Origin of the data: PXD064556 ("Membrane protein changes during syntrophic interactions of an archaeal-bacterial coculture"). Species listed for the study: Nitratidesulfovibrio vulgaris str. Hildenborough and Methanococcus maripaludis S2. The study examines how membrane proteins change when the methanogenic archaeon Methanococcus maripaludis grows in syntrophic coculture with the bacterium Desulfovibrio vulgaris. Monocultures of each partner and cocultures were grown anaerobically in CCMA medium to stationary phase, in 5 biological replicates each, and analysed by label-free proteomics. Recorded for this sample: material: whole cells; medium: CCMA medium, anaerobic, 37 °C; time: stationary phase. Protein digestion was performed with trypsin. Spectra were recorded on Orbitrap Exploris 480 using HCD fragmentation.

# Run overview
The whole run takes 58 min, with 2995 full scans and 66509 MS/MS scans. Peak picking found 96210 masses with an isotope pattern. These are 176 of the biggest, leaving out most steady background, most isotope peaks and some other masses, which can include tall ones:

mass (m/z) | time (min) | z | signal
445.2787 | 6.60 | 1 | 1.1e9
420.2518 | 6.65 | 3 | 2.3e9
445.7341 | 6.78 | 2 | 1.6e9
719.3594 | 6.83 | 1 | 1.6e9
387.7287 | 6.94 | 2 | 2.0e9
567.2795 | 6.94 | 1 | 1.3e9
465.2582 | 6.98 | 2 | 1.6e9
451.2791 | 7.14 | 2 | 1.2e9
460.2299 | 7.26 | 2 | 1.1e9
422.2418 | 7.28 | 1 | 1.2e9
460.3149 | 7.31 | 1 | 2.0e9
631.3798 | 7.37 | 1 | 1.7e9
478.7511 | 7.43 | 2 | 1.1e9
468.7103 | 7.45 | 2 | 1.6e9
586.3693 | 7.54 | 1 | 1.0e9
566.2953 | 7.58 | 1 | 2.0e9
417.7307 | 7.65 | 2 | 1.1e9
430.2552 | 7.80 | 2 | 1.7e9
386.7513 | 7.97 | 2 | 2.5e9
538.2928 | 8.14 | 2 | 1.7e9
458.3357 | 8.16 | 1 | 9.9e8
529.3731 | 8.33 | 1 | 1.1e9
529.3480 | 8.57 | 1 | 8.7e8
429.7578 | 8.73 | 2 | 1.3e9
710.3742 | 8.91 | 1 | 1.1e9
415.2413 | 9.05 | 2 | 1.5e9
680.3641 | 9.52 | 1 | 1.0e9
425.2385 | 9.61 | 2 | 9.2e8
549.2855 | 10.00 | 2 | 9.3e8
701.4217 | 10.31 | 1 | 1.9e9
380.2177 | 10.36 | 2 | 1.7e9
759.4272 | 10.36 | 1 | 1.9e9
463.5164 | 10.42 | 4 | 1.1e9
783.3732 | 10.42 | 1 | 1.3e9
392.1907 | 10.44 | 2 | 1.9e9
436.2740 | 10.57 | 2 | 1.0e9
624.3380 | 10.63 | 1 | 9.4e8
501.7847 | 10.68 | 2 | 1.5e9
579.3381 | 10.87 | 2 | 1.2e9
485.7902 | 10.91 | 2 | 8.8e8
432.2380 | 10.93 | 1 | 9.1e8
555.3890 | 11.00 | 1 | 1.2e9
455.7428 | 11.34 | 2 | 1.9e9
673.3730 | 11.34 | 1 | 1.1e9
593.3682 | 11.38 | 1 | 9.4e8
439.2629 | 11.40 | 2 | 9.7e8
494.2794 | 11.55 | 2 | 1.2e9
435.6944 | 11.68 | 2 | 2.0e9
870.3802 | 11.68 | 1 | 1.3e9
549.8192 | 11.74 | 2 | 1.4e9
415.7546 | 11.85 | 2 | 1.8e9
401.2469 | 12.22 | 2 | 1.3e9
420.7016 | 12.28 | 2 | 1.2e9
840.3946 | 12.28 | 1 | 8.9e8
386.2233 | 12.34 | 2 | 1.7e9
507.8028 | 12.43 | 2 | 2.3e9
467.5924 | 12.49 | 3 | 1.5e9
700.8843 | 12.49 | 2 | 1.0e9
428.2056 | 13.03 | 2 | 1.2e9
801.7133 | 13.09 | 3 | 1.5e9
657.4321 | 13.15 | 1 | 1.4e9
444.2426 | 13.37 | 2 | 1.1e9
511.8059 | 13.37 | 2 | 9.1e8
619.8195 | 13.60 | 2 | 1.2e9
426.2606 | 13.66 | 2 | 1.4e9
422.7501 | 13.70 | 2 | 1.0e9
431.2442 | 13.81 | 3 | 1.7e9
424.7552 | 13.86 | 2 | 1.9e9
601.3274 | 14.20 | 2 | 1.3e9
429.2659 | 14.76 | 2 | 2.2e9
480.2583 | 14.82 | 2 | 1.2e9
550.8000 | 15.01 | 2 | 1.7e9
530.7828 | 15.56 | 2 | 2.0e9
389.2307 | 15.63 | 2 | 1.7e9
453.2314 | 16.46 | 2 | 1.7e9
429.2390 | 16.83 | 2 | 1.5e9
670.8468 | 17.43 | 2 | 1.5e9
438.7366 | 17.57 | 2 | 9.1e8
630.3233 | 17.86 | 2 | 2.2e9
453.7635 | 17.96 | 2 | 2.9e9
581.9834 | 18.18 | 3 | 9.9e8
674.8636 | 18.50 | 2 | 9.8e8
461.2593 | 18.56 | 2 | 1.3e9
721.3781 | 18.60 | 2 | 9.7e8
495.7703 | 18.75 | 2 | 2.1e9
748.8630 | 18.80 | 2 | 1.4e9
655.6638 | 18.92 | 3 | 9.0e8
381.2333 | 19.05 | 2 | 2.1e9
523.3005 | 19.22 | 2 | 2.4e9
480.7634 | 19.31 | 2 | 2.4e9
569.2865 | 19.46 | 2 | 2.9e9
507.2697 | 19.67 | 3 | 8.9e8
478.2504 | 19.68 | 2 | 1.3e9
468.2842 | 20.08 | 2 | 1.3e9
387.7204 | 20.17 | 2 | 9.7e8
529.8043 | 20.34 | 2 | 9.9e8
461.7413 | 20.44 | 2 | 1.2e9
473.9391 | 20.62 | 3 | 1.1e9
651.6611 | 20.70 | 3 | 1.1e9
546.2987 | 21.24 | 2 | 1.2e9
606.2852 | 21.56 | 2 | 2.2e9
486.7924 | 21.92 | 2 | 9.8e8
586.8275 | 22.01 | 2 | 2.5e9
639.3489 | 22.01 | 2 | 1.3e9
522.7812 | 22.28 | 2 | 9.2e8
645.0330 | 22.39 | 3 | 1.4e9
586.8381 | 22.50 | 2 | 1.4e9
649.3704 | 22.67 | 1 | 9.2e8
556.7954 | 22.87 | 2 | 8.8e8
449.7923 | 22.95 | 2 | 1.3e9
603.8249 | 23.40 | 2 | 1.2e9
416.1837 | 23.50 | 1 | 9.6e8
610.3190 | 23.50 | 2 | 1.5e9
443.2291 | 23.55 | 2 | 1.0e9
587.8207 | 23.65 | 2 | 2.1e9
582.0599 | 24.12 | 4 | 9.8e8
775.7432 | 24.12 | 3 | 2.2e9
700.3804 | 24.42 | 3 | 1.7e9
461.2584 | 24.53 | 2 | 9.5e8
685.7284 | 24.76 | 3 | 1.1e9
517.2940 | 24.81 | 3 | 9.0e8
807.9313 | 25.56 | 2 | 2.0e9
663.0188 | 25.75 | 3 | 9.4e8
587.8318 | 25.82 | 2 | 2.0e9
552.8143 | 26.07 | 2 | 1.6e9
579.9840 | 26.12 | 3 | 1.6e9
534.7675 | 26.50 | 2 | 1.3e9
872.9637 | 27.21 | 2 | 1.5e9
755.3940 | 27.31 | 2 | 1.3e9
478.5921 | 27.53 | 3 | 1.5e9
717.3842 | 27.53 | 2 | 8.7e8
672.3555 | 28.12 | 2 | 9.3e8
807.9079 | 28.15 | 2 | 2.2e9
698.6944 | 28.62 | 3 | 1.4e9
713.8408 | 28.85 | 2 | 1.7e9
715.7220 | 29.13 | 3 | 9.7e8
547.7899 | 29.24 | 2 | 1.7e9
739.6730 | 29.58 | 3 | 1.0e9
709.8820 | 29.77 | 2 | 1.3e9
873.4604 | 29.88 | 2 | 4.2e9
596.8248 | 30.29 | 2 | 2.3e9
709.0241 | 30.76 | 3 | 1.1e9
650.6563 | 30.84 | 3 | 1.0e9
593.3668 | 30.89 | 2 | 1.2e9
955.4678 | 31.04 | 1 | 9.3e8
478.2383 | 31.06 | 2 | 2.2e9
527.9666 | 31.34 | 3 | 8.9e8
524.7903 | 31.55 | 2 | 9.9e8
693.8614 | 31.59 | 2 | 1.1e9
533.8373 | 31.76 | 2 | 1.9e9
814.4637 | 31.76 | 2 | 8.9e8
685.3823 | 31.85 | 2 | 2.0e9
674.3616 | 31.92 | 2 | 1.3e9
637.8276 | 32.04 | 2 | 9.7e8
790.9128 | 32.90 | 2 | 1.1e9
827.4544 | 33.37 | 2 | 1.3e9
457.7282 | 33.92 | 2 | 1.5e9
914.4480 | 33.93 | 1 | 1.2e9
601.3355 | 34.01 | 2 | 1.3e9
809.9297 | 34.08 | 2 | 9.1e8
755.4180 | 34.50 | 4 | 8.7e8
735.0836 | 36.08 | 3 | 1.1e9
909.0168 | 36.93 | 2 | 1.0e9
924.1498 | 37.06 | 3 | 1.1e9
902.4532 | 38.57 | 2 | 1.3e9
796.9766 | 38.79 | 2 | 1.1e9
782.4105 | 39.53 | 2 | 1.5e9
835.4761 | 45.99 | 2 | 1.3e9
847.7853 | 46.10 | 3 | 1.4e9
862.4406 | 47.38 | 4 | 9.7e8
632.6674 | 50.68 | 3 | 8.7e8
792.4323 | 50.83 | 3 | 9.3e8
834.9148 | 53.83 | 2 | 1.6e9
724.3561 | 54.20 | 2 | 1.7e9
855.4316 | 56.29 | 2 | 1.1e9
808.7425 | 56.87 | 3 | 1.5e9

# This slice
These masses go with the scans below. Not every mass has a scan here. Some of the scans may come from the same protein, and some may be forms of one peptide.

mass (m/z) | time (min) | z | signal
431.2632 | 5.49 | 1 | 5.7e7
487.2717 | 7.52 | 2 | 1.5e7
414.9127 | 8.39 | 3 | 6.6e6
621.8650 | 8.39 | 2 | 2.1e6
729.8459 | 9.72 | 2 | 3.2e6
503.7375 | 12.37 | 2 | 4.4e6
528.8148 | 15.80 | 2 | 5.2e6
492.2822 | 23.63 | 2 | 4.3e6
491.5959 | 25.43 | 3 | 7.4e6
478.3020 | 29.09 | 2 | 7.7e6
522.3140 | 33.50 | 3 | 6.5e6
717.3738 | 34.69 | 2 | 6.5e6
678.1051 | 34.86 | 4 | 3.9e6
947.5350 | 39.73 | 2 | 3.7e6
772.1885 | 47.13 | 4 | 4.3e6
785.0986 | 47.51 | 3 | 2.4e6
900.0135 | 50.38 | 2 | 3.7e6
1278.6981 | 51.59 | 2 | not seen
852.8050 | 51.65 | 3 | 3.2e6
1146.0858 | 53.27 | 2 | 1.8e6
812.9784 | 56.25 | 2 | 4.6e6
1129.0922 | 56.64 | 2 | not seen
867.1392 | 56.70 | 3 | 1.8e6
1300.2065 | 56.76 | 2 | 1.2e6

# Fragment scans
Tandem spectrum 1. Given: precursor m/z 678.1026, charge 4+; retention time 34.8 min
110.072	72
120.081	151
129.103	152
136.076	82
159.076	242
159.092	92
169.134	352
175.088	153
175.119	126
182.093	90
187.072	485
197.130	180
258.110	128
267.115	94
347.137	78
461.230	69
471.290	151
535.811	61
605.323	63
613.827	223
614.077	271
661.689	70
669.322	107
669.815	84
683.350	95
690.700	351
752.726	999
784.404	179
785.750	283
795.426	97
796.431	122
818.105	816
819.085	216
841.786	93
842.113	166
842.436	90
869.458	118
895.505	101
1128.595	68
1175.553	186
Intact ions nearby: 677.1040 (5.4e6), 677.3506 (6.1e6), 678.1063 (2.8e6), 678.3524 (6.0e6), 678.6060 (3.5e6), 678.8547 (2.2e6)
Interpreted peaks: 175.119 [y1+], 471.290 [y7++], 535.811 [y8++], 661.689 [y17+++], 690.700 [y18+++], 1128.595 [y19++], 752.726 [y19+++], 785.750 [y20+++], 818.105 [y21+++], 613.827 [y21++++], 841.786 [y22+++], 187.072 [b2+], 258.110 [b3+], 869.458 [y14-H2O++], 159.076 [a2+], 169.134 [internal-PV-CO], 197.130 [internal-PV], 159.092 [immonium W], 614.077 [y21++++ isotope], 842.113 [y22+++ isotope]
Candidate peptides:
1. DAAPVWSAVGVGRDEEEPLWTIRR | probable
Source protein: Glycolate oxidase, subunit GlcD, putative (DVU_0827, Q72DV2, Nitratidesulfovibrio vulgaris)

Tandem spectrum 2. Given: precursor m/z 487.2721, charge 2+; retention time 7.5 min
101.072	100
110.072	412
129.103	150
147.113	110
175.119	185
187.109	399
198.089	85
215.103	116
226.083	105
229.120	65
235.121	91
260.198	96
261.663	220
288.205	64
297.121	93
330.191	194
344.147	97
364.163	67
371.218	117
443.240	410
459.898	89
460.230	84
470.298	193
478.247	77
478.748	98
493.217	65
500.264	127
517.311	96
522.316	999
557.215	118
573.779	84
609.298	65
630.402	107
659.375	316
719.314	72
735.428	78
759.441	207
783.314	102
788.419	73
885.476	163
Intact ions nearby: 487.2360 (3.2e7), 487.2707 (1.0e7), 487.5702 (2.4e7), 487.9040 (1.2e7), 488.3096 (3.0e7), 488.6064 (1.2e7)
Interpreted peaks: 147.113 [y1+], 517.311 [y4+], 630.402 [y5+], 759.441 [y6+], 215.103 [b2+], 344.147 [b3+], 129.103 [y1-H2O+], 371.218 [y6-H2O++], 187.109 [a2+], 470.298 [internal-VEIK], 101.072 [immonium Q]
Candidate peptides:
1. DVEIKQNK | confident
Source protein: Large ribosomal subunit protein eL43 (rpl37ae, Q6M0M1, Methanococcus maripaludis)
Probable second peptide in the scan: QNAM[Oxidation]NPEHPHIR (3+), giving 175.119 [y1+], 288.205 [y2+], 522.316 [y4+], 659.375 [y5+], 788.419 [y6+], 885.476 [y7+]

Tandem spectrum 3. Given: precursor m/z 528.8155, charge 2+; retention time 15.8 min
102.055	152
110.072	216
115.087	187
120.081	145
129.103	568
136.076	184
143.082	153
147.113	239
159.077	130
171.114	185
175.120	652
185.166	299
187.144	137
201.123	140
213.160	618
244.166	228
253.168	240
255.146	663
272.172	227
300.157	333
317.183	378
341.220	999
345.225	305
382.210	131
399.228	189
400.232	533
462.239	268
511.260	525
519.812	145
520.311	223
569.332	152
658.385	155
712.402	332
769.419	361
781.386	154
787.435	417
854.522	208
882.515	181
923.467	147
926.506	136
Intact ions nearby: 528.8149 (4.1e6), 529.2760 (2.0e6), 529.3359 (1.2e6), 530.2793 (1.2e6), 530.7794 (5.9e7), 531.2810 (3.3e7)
Interpreted peaks: 175.120 [y1+], 345.225 [y3+], 658.385 [y6+], 787.435 [y7+], 399.228 [b3+], 712.402 [b6+], 769.419 [b7+], 882.515 [b8+], 569.332 [y5-H2O+], 926.506 [y8-NH3+], 253.168 [b2-NH3+], 382.210 [b3-NH3+], 519.812 [precursor-H2O++], 300.157 [internal-LEG], 102.055 [immonium E]
Candidate peptides:
1. LREALEGIR | confident
Source protein: Glycolate oxidase, subunit GlcD, putative (DVU_0827, Q72DV2, Nitratidesulfovibrio vulgaris)

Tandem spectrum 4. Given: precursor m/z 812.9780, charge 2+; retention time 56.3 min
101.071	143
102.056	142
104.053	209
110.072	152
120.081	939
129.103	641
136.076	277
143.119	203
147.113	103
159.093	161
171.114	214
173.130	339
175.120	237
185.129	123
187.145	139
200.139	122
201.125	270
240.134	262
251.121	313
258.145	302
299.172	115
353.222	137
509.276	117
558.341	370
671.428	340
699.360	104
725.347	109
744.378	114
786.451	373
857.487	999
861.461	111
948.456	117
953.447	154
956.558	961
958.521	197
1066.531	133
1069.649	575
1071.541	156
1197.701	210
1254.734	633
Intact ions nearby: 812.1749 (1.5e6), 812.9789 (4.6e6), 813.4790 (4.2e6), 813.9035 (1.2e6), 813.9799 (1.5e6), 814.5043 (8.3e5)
Interpreted peaks: 175.120 [y1+], 558.341 [y5+], 671.428 [y6+], 786.451 [y7+], 857.487 [y8+], 956.558 [y9+], 1069.649 [y10+], 1197.701 [y11+], 1254.734 [y12+], 171.114 [b2+], 258.145 [b3+], 240.134 [b3-H2O+], 353.222 [b4-H2O+], 143.119 [a2+], 173.130 [internal-SL-CO], 201.125 [internal-SL], 299.172 [internal-LGQ], 101.071 [immonium Q]
Candidate peptides:
1. AVSLGQLVADIGNLVR | confident
Source protein: histidine kinase (DVU_1418, Q72C66, Nitratidesulfovibrio vulgaris)

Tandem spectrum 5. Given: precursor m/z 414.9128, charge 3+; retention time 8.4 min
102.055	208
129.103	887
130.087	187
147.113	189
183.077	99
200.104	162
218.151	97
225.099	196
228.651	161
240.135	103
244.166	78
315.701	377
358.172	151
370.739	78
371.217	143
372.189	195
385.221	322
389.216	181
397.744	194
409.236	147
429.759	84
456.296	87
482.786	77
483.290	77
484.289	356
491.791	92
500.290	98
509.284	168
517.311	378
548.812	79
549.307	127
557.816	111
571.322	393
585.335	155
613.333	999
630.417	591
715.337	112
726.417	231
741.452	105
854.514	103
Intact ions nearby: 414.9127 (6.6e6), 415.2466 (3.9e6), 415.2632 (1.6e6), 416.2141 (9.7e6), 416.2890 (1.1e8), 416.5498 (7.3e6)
Relative to scan 2, this peptide measures about 269.19 Da heavier. Shared peaks include that scan's y1+ and y4+. Moved by the same mass: that scan's b2+ to 484.289 (b4+ here), b3+ to 613.333 (b5+ here).
Interpreted peaks: 147.113 [y1+], 389.216 [y3+], 517.311 [y4+], 315.701 [y5++], 429.759 [y7++], 385.221 [b3+], 484.289 [b4+], 613.333 [b5+], 726.417 [b6+], 854.514 [b7+], 491.791 [b8++], 548.812 [b9++], 129.103 [y1-H2O+], 130.087 [y1-NH3+], 372.189 [y3-NH3+], 500.290 [y4-NH3+], 371.217 [y6-H2O++], 482.786 [b8-H2O++], 456.296 [a4+], 585.335 [a5+], 409.236 [precursor-NH3+++], 102.055 [immonium E], 483.290 [b8-H2O++ isotope]
Candidate peptides:
1. LRDVEIKQNK | confident
Source protein: Large ribosomal subunit protein eL43 (rpl37ae, Q6M0M1, Methanococcus maripaludis)

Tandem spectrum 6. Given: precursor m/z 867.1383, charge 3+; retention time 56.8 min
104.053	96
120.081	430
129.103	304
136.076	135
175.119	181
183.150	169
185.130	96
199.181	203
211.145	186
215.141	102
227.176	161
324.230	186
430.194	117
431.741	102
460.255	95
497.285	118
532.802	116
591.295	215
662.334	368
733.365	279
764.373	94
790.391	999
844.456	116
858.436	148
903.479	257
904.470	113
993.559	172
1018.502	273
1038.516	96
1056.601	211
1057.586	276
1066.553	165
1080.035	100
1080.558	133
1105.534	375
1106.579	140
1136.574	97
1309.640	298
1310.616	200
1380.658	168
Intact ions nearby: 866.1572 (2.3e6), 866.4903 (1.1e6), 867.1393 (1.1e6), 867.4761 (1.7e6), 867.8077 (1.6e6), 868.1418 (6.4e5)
Interpreted peaks: 175.119 [y1+], 460.255 [y4+], 591.295 [y5+], 662.334 [y6+], 733.365 [y7+], 790.391 [y8+], 903.479 [y9+], 1018.502 [y10+], 1105.534 [y11+], 1309.640 [y13+], 1380.658 [y14+], 227.176 [b2+], 324.230 [b3+], 993.559 [b10+], 199.181 [a2+], 183.150 [internal-LP-CO], 185.130 [internal-LA], 211.145 [internal-LP], 104.053 [immonium M], 120.081 [immonium F]
Candidate peptides:
1. LLPLPEATASLLAGFSDLGAAMDAVR | confident
Source protein: Glycolate oxidase, subunit GlcD, putative (DVU_0827, Q72DV2, Nitratidesulfovibrio vulgaris)

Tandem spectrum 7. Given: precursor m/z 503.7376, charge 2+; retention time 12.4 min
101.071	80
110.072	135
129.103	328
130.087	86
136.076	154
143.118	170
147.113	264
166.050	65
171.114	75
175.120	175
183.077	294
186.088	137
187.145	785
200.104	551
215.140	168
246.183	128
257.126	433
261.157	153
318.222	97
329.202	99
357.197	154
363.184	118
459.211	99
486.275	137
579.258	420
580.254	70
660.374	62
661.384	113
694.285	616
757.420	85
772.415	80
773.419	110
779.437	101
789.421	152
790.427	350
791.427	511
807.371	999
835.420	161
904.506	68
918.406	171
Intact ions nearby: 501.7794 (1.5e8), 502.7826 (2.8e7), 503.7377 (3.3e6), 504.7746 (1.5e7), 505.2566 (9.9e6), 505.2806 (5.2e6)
Interpreted peaks: 175.120 [y1+], 363.184 [y3+], 579.258 [y5+], 694.285 [y6+], 807.371 [y7+], 200.104 [b2+], 918.406 [y8-NH3+], 459.211 [y8-H2O++], 183.077 [b2-NH3+], 101.071 [immonium Q]
Candidate peptides:
1. AQIDSEMGR | confident
Source protein: histidine kinase (DVU_1418, Q72C66, Nitratidesulfovibrio vulgaris)

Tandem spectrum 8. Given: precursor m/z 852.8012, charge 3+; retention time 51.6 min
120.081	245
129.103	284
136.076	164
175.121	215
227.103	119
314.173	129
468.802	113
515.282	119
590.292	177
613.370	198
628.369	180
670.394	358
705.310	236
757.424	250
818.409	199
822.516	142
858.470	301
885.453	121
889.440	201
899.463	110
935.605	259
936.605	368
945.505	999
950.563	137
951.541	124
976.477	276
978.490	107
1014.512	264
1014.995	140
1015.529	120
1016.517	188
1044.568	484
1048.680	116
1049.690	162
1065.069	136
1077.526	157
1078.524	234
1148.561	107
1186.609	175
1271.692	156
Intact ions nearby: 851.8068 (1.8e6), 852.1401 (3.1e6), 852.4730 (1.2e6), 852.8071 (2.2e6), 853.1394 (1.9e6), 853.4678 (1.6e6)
Interpreted peaks: 175.121 [y1+], 613.370 [y5+], 670.394 [y6+], 757.424 [y7+], 858.470 [y8+], 945.505 [y9+], 1044.568 [y10+], 1271.692 [y12+], 515.282 [b5+], 628.369 [b6+], 1016.517 [b10+], 1186.609 [b12+]
Candidate peptides:
1. TTLAQIMAGELGVNLVSTSGPVLER | confident
Source protein: Holliday junction branch migration complex subunit RuvB (ruvB, P61531, Nitratidesulfovibrio vulgaris)

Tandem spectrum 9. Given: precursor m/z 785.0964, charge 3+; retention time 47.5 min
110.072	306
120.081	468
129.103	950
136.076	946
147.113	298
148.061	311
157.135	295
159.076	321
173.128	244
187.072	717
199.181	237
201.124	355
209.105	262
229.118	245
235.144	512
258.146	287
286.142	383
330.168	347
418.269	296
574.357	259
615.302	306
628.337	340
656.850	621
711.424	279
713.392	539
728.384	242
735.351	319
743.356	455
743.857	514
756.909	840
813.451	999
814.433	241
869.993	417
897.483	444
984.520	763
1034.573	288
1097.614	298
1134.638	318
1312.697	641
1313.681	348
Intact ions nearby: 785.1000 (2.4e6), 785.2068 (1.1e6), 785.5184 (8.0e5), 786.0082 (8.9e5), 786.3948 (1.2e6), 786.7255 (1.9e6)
Interpreted peaks: 147.113 [y1+], 418.269 [y4+], 574.357 [y6+], 711.424 [y7+], 897.483 [y9+], 984.520 [y10+], 628.337 [y13++], 1312.697 [y14+], 656.850 [y14++], 713.392 [y15++], 756.909 [y16++], 813.451 [y17++], 869.993 [y18++], 1034.573 [y21++], 187.072 [b2+], 286.142 [b3+], 615.302 [b6+], 728.384 [b7+], 129.103 [y1-H2O+], 201.124 [y4-NH3++], 159.076 [a2+], 258.146 [a3+], 229.118 [internal-EV], 330.168 [internal-EVT], 110.072 [immonium H]
Candidate peptides:
1. GEVTDLILSLGGTLSGEHGVGLTK | confident
Source protein: Glycolate oxidase, subunit GlcD, putative (DVU_0827, Q72DV2, Nitratidesulfovibrio vulgaris)

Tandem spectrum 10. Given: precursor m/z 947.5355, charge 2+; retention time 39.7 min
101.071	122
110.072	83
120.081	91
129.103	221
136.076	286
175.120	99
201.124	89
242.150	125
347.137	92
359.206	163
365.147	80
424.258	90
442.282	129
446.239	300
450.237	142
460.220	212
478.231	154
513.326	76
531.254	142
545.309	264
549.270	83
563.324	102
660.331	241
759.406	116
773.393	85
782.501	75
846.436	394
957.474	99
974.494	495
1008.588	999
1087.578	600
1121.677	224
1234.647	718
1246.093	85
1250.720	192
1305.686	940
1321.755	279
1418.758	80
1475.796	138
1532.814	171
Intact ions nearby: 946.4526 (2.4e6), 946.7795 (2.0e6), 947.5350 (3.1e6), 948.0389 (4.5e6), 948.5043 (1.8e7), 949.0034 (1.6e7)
Interpreted peaks: 175.120 [y1+], 442.282 [y4+], 513.326 [y5+], 782.501 [y8+], 1008.588 [y10+], 1121.677 [y11+], 1250.720 [y12+], 1321.755 [y13+], 242.150 [b3+], 460.220 [b5+], 773.393 [b8+]
Candidate peptides:
1. LAGMSIAELPEGIVAPVAR | confident
Source protein: histidine kinase (DVU_1418, Q72C66, Nitratidesulfovibrio vulgaris)

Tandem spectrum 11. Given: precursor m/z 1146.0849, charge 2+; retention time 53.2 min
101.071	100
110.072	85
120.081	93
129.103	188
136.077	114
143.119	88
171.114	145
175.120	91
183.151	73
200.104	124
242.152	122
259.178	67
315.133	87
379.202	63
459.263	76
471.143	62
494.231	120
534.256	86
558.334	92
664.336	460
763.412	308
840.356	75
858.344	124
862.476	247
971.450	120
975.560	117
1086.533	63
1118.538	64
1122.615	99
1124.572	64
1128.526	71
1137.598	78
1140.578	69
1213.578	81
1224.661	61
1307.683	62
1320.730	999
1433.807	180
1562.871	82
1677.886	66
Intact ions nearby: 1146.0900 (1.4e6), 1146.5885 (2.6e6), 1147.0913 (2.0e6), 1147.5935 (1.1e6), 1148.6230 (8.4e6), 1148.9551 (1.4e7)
Interpreted peaks: 379.202 [y3+], 494.231 [y4+], 664.336 [y6+], 763.412 [y7+], 862.476 [y8+], 975.560 [y9+], 1122.615 [y10+], 1320.730 [y12+], 1433.807 [y13+], 1562.871 [y14+], 1677.886 [y15+], 171.114 [b2+], 242.152 [b3+], 858.344 [b8+], 129.103 [y1-H2O+], 143.119 [a2+], 200.104 [internal-AQ], 315.133 [internal-AQD], 459.263 [internal-LPTF], 558.334 [internal-PTFLV], 101.071 [immonium Q], 120.081 [immonium F]
Candidate peptides:
1. GLAQDEDELPTFLVVGLDMTK | confident
Source protein: histidine kinase (DVU_1418, Q72C66, Nitratidesulfovibrio vulgaris)

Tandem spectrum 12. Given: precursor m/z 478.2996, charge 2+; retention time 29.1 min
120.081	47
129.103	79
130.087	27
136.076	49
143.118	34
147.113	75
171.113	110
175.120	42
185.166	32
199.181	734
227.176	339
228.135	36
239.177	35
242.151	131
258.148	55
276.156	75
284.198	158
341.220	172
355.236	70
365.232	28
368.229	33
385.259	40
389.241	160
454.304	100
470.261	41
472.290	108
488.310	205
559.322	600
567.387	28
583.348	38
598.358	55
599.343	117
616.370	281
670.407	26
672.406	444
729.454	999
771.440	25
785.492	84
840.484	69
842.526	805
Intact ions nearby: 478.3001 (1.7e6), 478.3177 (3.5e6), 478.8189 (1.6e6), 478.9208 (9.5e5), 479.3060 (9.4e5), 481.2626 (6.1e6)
Interpreted peaks: 175.120 [y1+], 385.259 [y3+], 472.290 [y4+], 559.322 [y5+], 672.406 [y6+], 785.492 [y7+], 171.113 [b2+], 284.198 [b3+], 368.229 [y3-NH3+], 228.135 [y4-NH3++], 143.118 [a2+]
Candidate peptides:
1. IGLLSSPLR | probable
Source protein: Holliday junction branch migration complex subunit RuvB (ruvB, P61531, Nitratidesulfovibrio vulgaris)

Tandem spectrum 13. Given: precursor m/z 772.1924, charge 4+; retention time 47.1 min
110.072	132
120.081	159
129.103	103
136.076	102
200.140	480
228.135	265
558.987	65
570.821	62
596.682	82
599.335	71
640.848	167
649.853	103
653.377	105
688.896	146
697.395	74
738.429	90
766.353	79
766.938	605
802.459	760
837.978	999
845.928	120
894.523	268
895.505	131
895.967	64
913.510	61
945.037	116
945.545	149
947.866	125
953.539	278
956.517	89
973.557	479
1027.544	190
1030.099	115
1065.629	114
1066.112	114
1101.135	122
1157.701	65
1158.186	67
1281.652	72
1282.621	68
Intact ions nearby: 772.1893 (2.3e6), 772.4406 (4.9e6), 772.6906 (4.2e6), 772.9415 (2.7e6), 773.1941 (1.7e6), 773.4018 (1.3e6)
Interpreted peaks: 653.377 [y11++], 688.896 [y12++], 738.429 [y13++], 766.938 [y14++], 802.459 [y15++], 837.978 [y16++], 558.987 [y16+++], 894.523 [y17++], 596.682 [y17+++], 945.037 [y18++], 973.557 [y19++], 1030.099 [y20++], 1065.629 [y21++], 1101.135 [y22++], 953.539 [y28+++], 228.135 [b2+], 956.517 [b9+], 1027.544 [b10+], 570.821 [b11++], 599.335 [b12++], 649.853 [b13++], 640.848 [b13-H2O++], 697.395 [b14-H2O++], 200.140 [a2+], 110.072 [immonium H], 945.545 [y18++ isotope]
Candidate peptides:
1. NLSEAEKLAALGTLAAGVAHEIRNPLSALR | probable
Source protein: histidine kinase (DVU_1418, Q72C66, Nitratidesulfovibrio vulgaris)

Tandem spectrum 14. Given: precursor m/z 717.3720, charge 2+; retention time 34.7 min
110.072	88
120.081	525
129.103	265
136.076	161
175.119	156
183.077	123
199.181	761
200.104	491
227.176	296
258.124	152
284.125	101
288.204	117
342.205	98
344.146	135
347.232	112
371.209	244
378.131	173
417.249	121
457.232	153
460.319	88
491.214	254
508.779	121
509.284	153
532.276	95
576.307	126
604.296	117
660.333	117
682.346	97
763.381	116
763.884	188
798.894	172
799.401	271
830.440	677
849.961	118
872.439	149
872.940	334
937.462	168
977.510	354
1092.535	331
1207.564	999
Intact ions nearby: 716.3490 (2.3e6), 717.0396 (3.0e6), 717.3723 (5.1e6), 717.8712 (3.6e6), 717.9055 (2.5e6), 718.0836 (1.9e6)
Interpreted peaks: 175.119 [y1+], 288.204 [y2+], 417.249 [y3+], 532.276 [y4+], 660.333 [y5+], 830.440 [y7+], 977.510 [y8+], 1092.535 [y9+], 1207.564 [y10+], 227.176 [b2+], 342.205 [b3+], 457.232 [b4+], 604.296 [b5+], 199.181 [a2+], 576.307 [a5+], 344.146 [internal-LDD], 378.131 [internal-DDF], 491.214 [internal-LDDF], 120.081 [immonium F]
Candidate peptides:
1. LLDDFIGQDELR | confident
Source protein: Holliday junction branch migration complex subunit RuvB (ruvB, P61531, Nitratidesulfovibrio vulgaris)

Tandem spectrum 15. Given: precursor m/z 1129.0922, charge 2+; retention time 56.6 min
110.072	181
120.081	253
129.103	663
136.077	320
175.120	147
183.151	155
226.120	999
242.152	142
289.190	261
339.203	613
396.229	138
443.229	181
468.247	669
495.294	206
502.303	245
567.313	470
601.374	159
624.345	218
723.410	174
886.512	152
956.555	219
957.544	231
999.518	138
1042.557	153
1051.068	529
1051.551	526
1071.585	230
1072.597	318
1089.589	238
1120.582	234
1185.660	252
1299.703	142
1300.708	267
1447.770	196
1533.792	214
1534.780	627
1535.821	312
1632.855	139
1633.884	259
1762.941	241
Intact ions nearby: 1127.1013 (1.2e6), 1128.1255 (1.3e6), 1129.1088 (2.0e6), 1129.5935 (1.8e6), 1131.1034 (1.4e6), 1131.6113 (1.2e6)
Interpreted peaks: nothing assigned
Candidate peptides: no reliable match
Several fragments fit a peptide of similar m/z: GVPQIEVSFDIDANGIVNVAAK (2+), giving 495.294 [b5+], 956.555 [y10+], 1071.585 [y11+], 1533.792 [y15+], 1632.855 [y16+]

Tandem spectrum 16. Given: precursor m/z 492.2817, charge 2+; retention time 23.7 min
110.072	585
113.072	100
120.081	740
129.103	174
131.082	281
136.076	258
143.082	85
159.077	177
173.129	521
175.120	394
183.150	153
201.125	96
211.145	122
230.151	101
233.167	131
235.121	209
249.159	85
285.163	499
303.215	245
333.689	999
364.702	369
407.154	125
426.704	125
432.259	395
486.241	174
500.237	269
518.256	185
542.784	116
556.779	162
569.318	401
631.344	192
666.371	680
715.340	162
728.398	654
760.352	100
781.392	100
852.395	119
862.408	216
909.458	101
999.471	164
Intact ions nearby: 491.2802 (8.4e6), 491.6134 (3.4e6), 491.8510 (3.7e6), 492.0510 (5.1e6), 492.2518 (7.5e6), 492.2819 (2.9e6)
Interpreted peaks: 175.120 [y1+], 518.256 [y4+], 631.344 [y5+], 728.398 [y6+], 364.702 [y6++], 143.082 [b2+]
Candidate peptides:
1. AALPLEVDR | confident
Source protein: Glycolate oxidase, subunit GlcD, putative (DVU_0827, Q72DV2, Nitratidesulfovibrio vulgaris)
Probable second peptide in the scan: ASLFNTDRIDHLYQDPHEKR (5+), giving 159.077 [b2+], 303.215 [y2+], 432.259 [y3+], 569.318 [y4+], 666.371 [y5+], 909.458 [y7+]

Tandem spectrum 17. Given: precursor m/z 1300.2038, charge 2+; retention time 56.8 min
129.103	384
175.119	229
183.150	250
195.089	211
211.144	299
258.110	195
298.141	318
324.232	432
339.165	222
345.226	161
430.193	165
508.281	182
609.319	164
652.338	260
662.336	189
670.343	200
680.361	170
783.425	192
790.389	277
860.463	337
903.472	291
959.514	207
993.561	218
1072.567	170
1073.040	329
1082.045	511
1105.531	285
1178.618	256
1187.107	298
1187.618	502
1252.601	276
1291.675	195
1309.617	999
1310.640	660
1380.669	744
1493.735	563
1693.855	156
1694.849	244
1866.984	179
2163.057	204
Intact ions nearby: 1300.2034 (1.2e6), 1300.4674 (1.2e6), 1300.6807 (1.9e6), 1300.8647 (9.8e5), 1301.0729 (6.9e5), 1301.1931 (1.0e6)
The same neutral mass as scan 6, in a different charge state and at about the same time. Recurring here: that scan's b10+, y1+, y6+, y8+, y9+, y11+, y13+ and y14+.
Interpreted peaks: 175.119 [y1+], 345.226 [y3+], 662.336 [y6+], 790.389 [y8+], 903.472 [y9+], 1105.531 [y11+], 1252.601 [y12+], 1309.617 [y13+], 1380.669 [y14+], 1493.735 [y15+], 1693.855 [y17+], 2163.057 [y22+], 1082.045 [y22++], 1187.107 [y24++], 324.232 [b3+], 993.561 [b10+], 1073.040 [y22-H2O++], 1178.618 [y24-NH3++], 1291.675 [precursor-NH3++], 183.150 [internal-LP-CO], 211.144 [internal-LP], 298.141 [internal-PEA], 1187.618 [y24++ isotope], 1694.849 [y17+ isotope]
Candidate peptides:
1. LLPLPEATASLLAGFSDLGAAMDAVR | confident
Source protein: Glycolate oxidase, subunit GlcD, putative (DVU_0827, Q72DV2, Nitratidesulfovibrio vulgaris)

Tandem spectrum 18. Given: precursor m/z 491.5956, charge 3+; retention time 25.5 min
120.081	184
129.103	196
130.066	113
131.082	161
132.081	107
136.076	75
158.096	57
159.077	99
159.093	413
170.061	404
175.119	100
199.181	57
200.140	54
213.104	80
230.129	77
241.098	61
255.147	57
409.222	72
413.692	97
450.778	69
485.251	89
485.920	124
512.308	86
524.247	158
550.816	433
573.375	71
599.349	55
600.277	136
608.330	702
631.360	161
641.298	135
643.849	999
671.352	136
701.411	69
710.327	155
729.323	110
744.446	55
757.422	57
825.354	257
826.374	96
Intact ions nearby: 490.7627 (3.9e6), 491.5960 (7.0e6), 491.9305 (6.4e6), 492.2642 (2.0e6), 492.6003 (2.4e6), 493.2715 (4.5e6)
Interpreted peaks: 175.119 [y1+], 631.360 [y5+], 744.446 [y6+], 450.778 [y7++], 550.816 [y9++], 608.330 [y10++], 643.849 [y11++], 255.147 [y2-NH3+], 230.129 [a2+], 485.920 [precursor-NH3+++], 136.076 [immonium Y], 159.093 [immonium W]
Candidate peptides:
1. WADAERLPVYPR | confident
Source protein: Glycolate oxidase, subunit GlcD, putative (DVU_0827, Q72DV2, Nitratidesulfovibrio vulgaris)
Probable second peptide in the scan: AKELAGRPVTLPEDFYR (4+), giving 200.140 [b2+], 485.251 [y3+], 600.277 [y4+], 729.323 [y5+], 826.374 [y6+]

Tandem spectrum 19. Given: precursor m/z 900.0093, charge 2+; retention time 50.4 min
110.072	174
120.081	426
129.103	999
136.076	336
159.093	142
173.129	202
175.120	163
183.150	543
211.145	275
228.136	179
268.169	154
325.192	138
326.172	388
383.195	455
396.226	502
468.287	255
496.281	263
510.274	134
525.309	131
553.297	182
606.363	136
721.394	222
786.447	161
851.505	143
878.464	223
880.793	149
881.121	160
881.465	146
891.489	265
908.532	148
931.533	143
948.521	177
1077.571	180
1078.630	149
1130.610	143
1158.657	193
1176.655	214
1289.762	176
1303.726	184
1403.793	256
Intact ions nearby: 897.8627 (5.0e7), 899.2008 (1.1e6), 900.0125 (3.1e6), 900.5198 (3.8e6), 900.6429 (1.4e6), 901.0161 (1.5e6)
Interpreted peaks: nothing assigned
Candidate peptides: no peptide assigned

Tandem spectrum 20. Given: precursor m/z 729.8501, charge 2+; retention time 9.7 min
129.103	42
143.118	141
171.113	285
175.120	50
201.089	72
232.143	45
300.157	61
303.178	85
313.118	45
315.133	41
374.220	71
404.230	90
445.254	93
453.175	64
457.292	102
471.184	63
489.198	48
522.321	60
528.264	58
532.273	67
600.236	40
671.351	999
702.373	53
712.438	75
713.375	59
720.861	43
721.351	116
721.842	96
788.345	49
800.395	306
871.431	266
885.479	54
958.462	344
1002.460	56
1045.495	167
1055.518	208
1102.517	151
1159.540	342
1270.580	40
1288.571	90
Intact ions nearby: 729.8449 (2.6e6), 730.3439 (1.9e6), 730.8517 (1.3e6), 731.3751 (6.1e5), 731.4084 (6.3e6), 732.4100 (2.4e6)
Interpreted peaks: 175.120 [y1+], 232.143 [y2+], 303.178 [y3+], 374.220 [y4+], 445.254 [y5+], 671.351 [y7+], 800.395 [y8+], 871.431 [y9+], 958.462 [y10+], 1045.495 [y11+], 1102.517 [y12+], 1159.540 [y13+], 171.113 [b2+], 300.157 [b3+], 788.345 [b9+], 1270.580 [y14-H2O+], 143.118 [a2+], 201.089 [internal-AE], 315.133 [internal-AEGG]
Candidate peptides:
1. VAEGGSSAEPEAAAGR | confident
Source protein: histidine kinase (DVU_1418, Q72C66, Nitratidesulfovibrio vulgaris)

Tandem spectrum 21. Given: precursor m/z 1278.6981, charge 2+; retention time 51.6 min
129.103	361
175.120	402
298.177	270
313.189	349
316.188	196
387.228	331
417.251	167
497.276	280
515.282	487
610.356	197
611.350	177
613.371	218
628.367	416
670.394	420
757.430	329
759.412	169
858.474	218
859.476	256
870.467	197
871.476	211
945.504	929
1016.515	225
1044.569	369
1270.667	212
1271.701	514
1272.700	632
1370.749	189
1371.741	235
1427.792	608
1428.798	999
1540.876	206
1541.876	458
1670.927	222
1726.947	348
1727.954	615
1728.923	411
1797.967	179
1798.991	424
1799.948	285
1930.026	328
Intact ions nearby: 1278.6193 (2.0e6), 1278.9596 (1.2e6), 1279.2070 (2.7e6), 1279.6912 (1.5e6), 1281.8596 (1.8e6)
Same neutral mass as scan 8, in a different charge state and at about the same time. The peaks in common include scan 8's y1+, y5+, y6+, y7+, y8+, y9+, y10+ and y12+.
Interpreted peaks: 175.120 [y1+], 417.251 [y3+], 613.371 [y5+], 670.394 [y6+], 757.430 [y7+], 858.474 [y8+], 945.504 [y9+], 1044.569 [y10+], 1271.701 [y12+], 1370.749 [y13+], 1427.792 [y14+], 1540.876 [y15+], 1726.947 [y17+], 1797.967 [y18+], 316.188 [b3+], 387.228 [b4+], 515.282 [b5+], 628.367 [b6+], 759.412 [b7+], 1016.515 [b10+], 1799.948 [b18+], 298.177 [b3-H2O+], 497.276 [b5-H2O+], 610.356 [b6-H2O+], 611.350 [b6-NH3+], 313.189 [internal-LAQ], 1272.700 [y12+ isotope], 1371.741 [y13+ isotope], 1428.798 [y14+ isotope], 1727.954 [y17+ isotope]
Candidate peptides:
1. TTLAQIMAGELGVNLVSTSGPVLER | confident
Source protein: Holliday junction branch migration complex subunit RuvB (ruvB, P61531, Nitratidesulfovibrio vulgaris)

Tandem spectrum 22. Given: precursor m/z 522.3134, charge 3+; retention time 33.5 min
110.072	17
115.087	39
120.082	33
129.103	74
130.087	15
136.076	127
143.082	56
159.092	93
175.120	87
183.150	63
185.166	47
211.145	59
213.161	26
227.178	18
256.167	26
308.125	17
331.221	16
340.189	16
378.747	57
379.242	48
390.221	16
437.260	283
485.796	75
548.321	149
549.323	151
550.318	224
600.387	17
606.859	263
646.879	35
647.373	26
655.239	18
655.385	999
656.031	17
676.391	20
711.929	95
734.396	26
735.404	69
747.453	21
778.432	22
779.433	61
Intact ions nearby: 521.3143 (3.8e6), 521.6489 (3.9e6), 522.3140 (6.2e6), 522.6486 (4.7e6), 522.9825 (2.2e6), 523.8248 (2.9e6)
Relative to scan 16, the neutral mass is about 581.37 Da heavier. Shared peaks include scan 16's b2+ and y1+. Shifted by that mass, divided by the ion's charge: that scan's y6++ to 655.385 (y12++ here).
Interpreted peaks: 175.120 [y1+], 600.387 [y6+], 378.747 [y7++], 485.796 [y9++], 550.318 [y10++], 606.859 [y11++], 655.385 [y12++], 437.260 [y12+++], 711.929 [y13++], 747.453 [y14++], 143.082 [b2+], 256.167 [b3+], 646.879 [y12-NH3++], 115.087 [a2+], 183.150 [internal-LP-CO], 211.145 [internal-LP], 340.189 [internal-PLE]
Candidate peptides:
1. AALPLEVDRLAAAVR | confident
Source protein: Glycolate oxidase, subunit GlcD, putative (DVU_0827, Q72DV2, Nitratidesulfovibrio vulgaris)

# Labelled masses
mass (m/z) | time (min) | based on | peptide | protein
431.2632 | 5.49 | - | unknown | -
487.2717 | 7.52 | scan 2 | DVEIKQNK | rpl37ae
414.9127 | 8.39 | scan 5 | LRDVEIKQNK | rpl37ae
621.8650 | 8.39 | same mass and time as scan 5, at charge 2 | LRDVEIKQNK | rpl37ae
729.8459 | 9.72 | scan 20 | VAEGGSSAEPEAAAGR | histidine kinase (Q72C66)
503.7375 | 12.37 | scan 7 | AQIDSEMGR | histidine kinase (Q72C66)
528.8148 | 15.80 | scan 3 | LREALEGIR | Glycolate oxidase, subunit GlcD, putative (Q72DV2)
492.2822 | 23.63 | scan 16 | AALPLEVDR | Glycolate oxidase, subunit GlcD, putative (Q72DV2)
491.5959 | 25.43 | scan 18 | WADAERLPVYPR | Glycolate oxidase, subunit GlcD, putative (Q72DV2)
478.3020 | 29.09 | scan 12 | IGLLSSPLR | ruvB
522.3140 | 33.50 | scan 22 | AALPLEVDRLAAAVR | Glycolate oxidase, subunit GlcD, putative (Q72DV2)
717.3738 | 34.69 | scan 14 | LLDDFIGQDELR | ruvB
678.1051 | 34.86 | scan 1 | DAAPVWSAVGVGRDEEEPLWTIRR | Glycolate oxidase, subunit GlcD, putative (Q72DV2)
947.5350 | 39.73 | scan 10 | LAGMSIAELPEGIVAPVAR | histidine kinase (Q72C66)
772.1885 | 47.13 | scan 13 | NLSEAEKLAALGTLAAGVAHEIRNPLSALR | histidine kinase (Q72C66)
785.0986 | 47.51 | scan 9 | GEVTDLILSLGGTLSGEHGVGLTK | Glycolate oxidase, subunit GlcD, putative (Q72DV2)
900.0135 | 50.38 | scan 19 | unknown | -
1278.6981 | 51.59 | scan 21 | TTLAQIMAGELGVNLVSTSGPVLER | ruvB
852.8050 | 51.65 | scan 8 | TTLAQIMAGELGVNLVSTSGPVLER | ruvB
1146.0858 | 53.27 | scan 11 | GLAQDEDELPTFLVVGLDMTK | histidine kinase (Q72C66)
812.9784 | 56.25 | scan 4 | AVSLGQLVADIGNLVR | histidine kinase (Q72C66)
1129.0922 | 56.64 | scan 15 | unknown | -
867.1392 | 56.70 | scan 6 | LLPLPEATASLLAGFSDLGAAMDAVR | Glycolate oxidase, subunit GlcD, putative (Q72DV2)
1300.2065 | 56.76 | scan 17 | LLPLPEATASLLAGFSDLGAAMDAVR | Glycolate oxidase, subunit GlcD, putative (Q72DV2)

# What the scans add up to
- Scans 1, 3, 6, 9, 16, 17, 18 and 22: 7 peptides of Glycolate oxidase, subunit GlcD, putative (DVU_0827, Q72DV2, Nitratidesulfovibrio vulgaris). These scans cover residues 72-83, 226-251, 299-337, 362-370 and 413-436 of its 471 residues.
- Scans 2 and 5: 2 peptides of Large ribosomal subunit protein eL43 (rpl37ae, Q6M0M1, Methanococcus maripaludis). These scans cover residues 28-37 of its 96 residues.
- Scans 4, 7, 10, 11, 13 and 20: 6 peptides of histidine kinase (DVU_1418, Q72C66, Nitratidesulfovibrio vulgaris). These scans cover residues 156-176, 264-298, 341-370, 420-435 and 546-554 of its 579 residues.
- Scans 8, 12, 14 and 21: 3 peptides of Holliday junction branch migration complex subunit RuvB (ruvB, P61531, Nitratidesulfovibrio vulgaris). These scans cover residues 15-26, 57-81 and 152-160 of its 320 residues.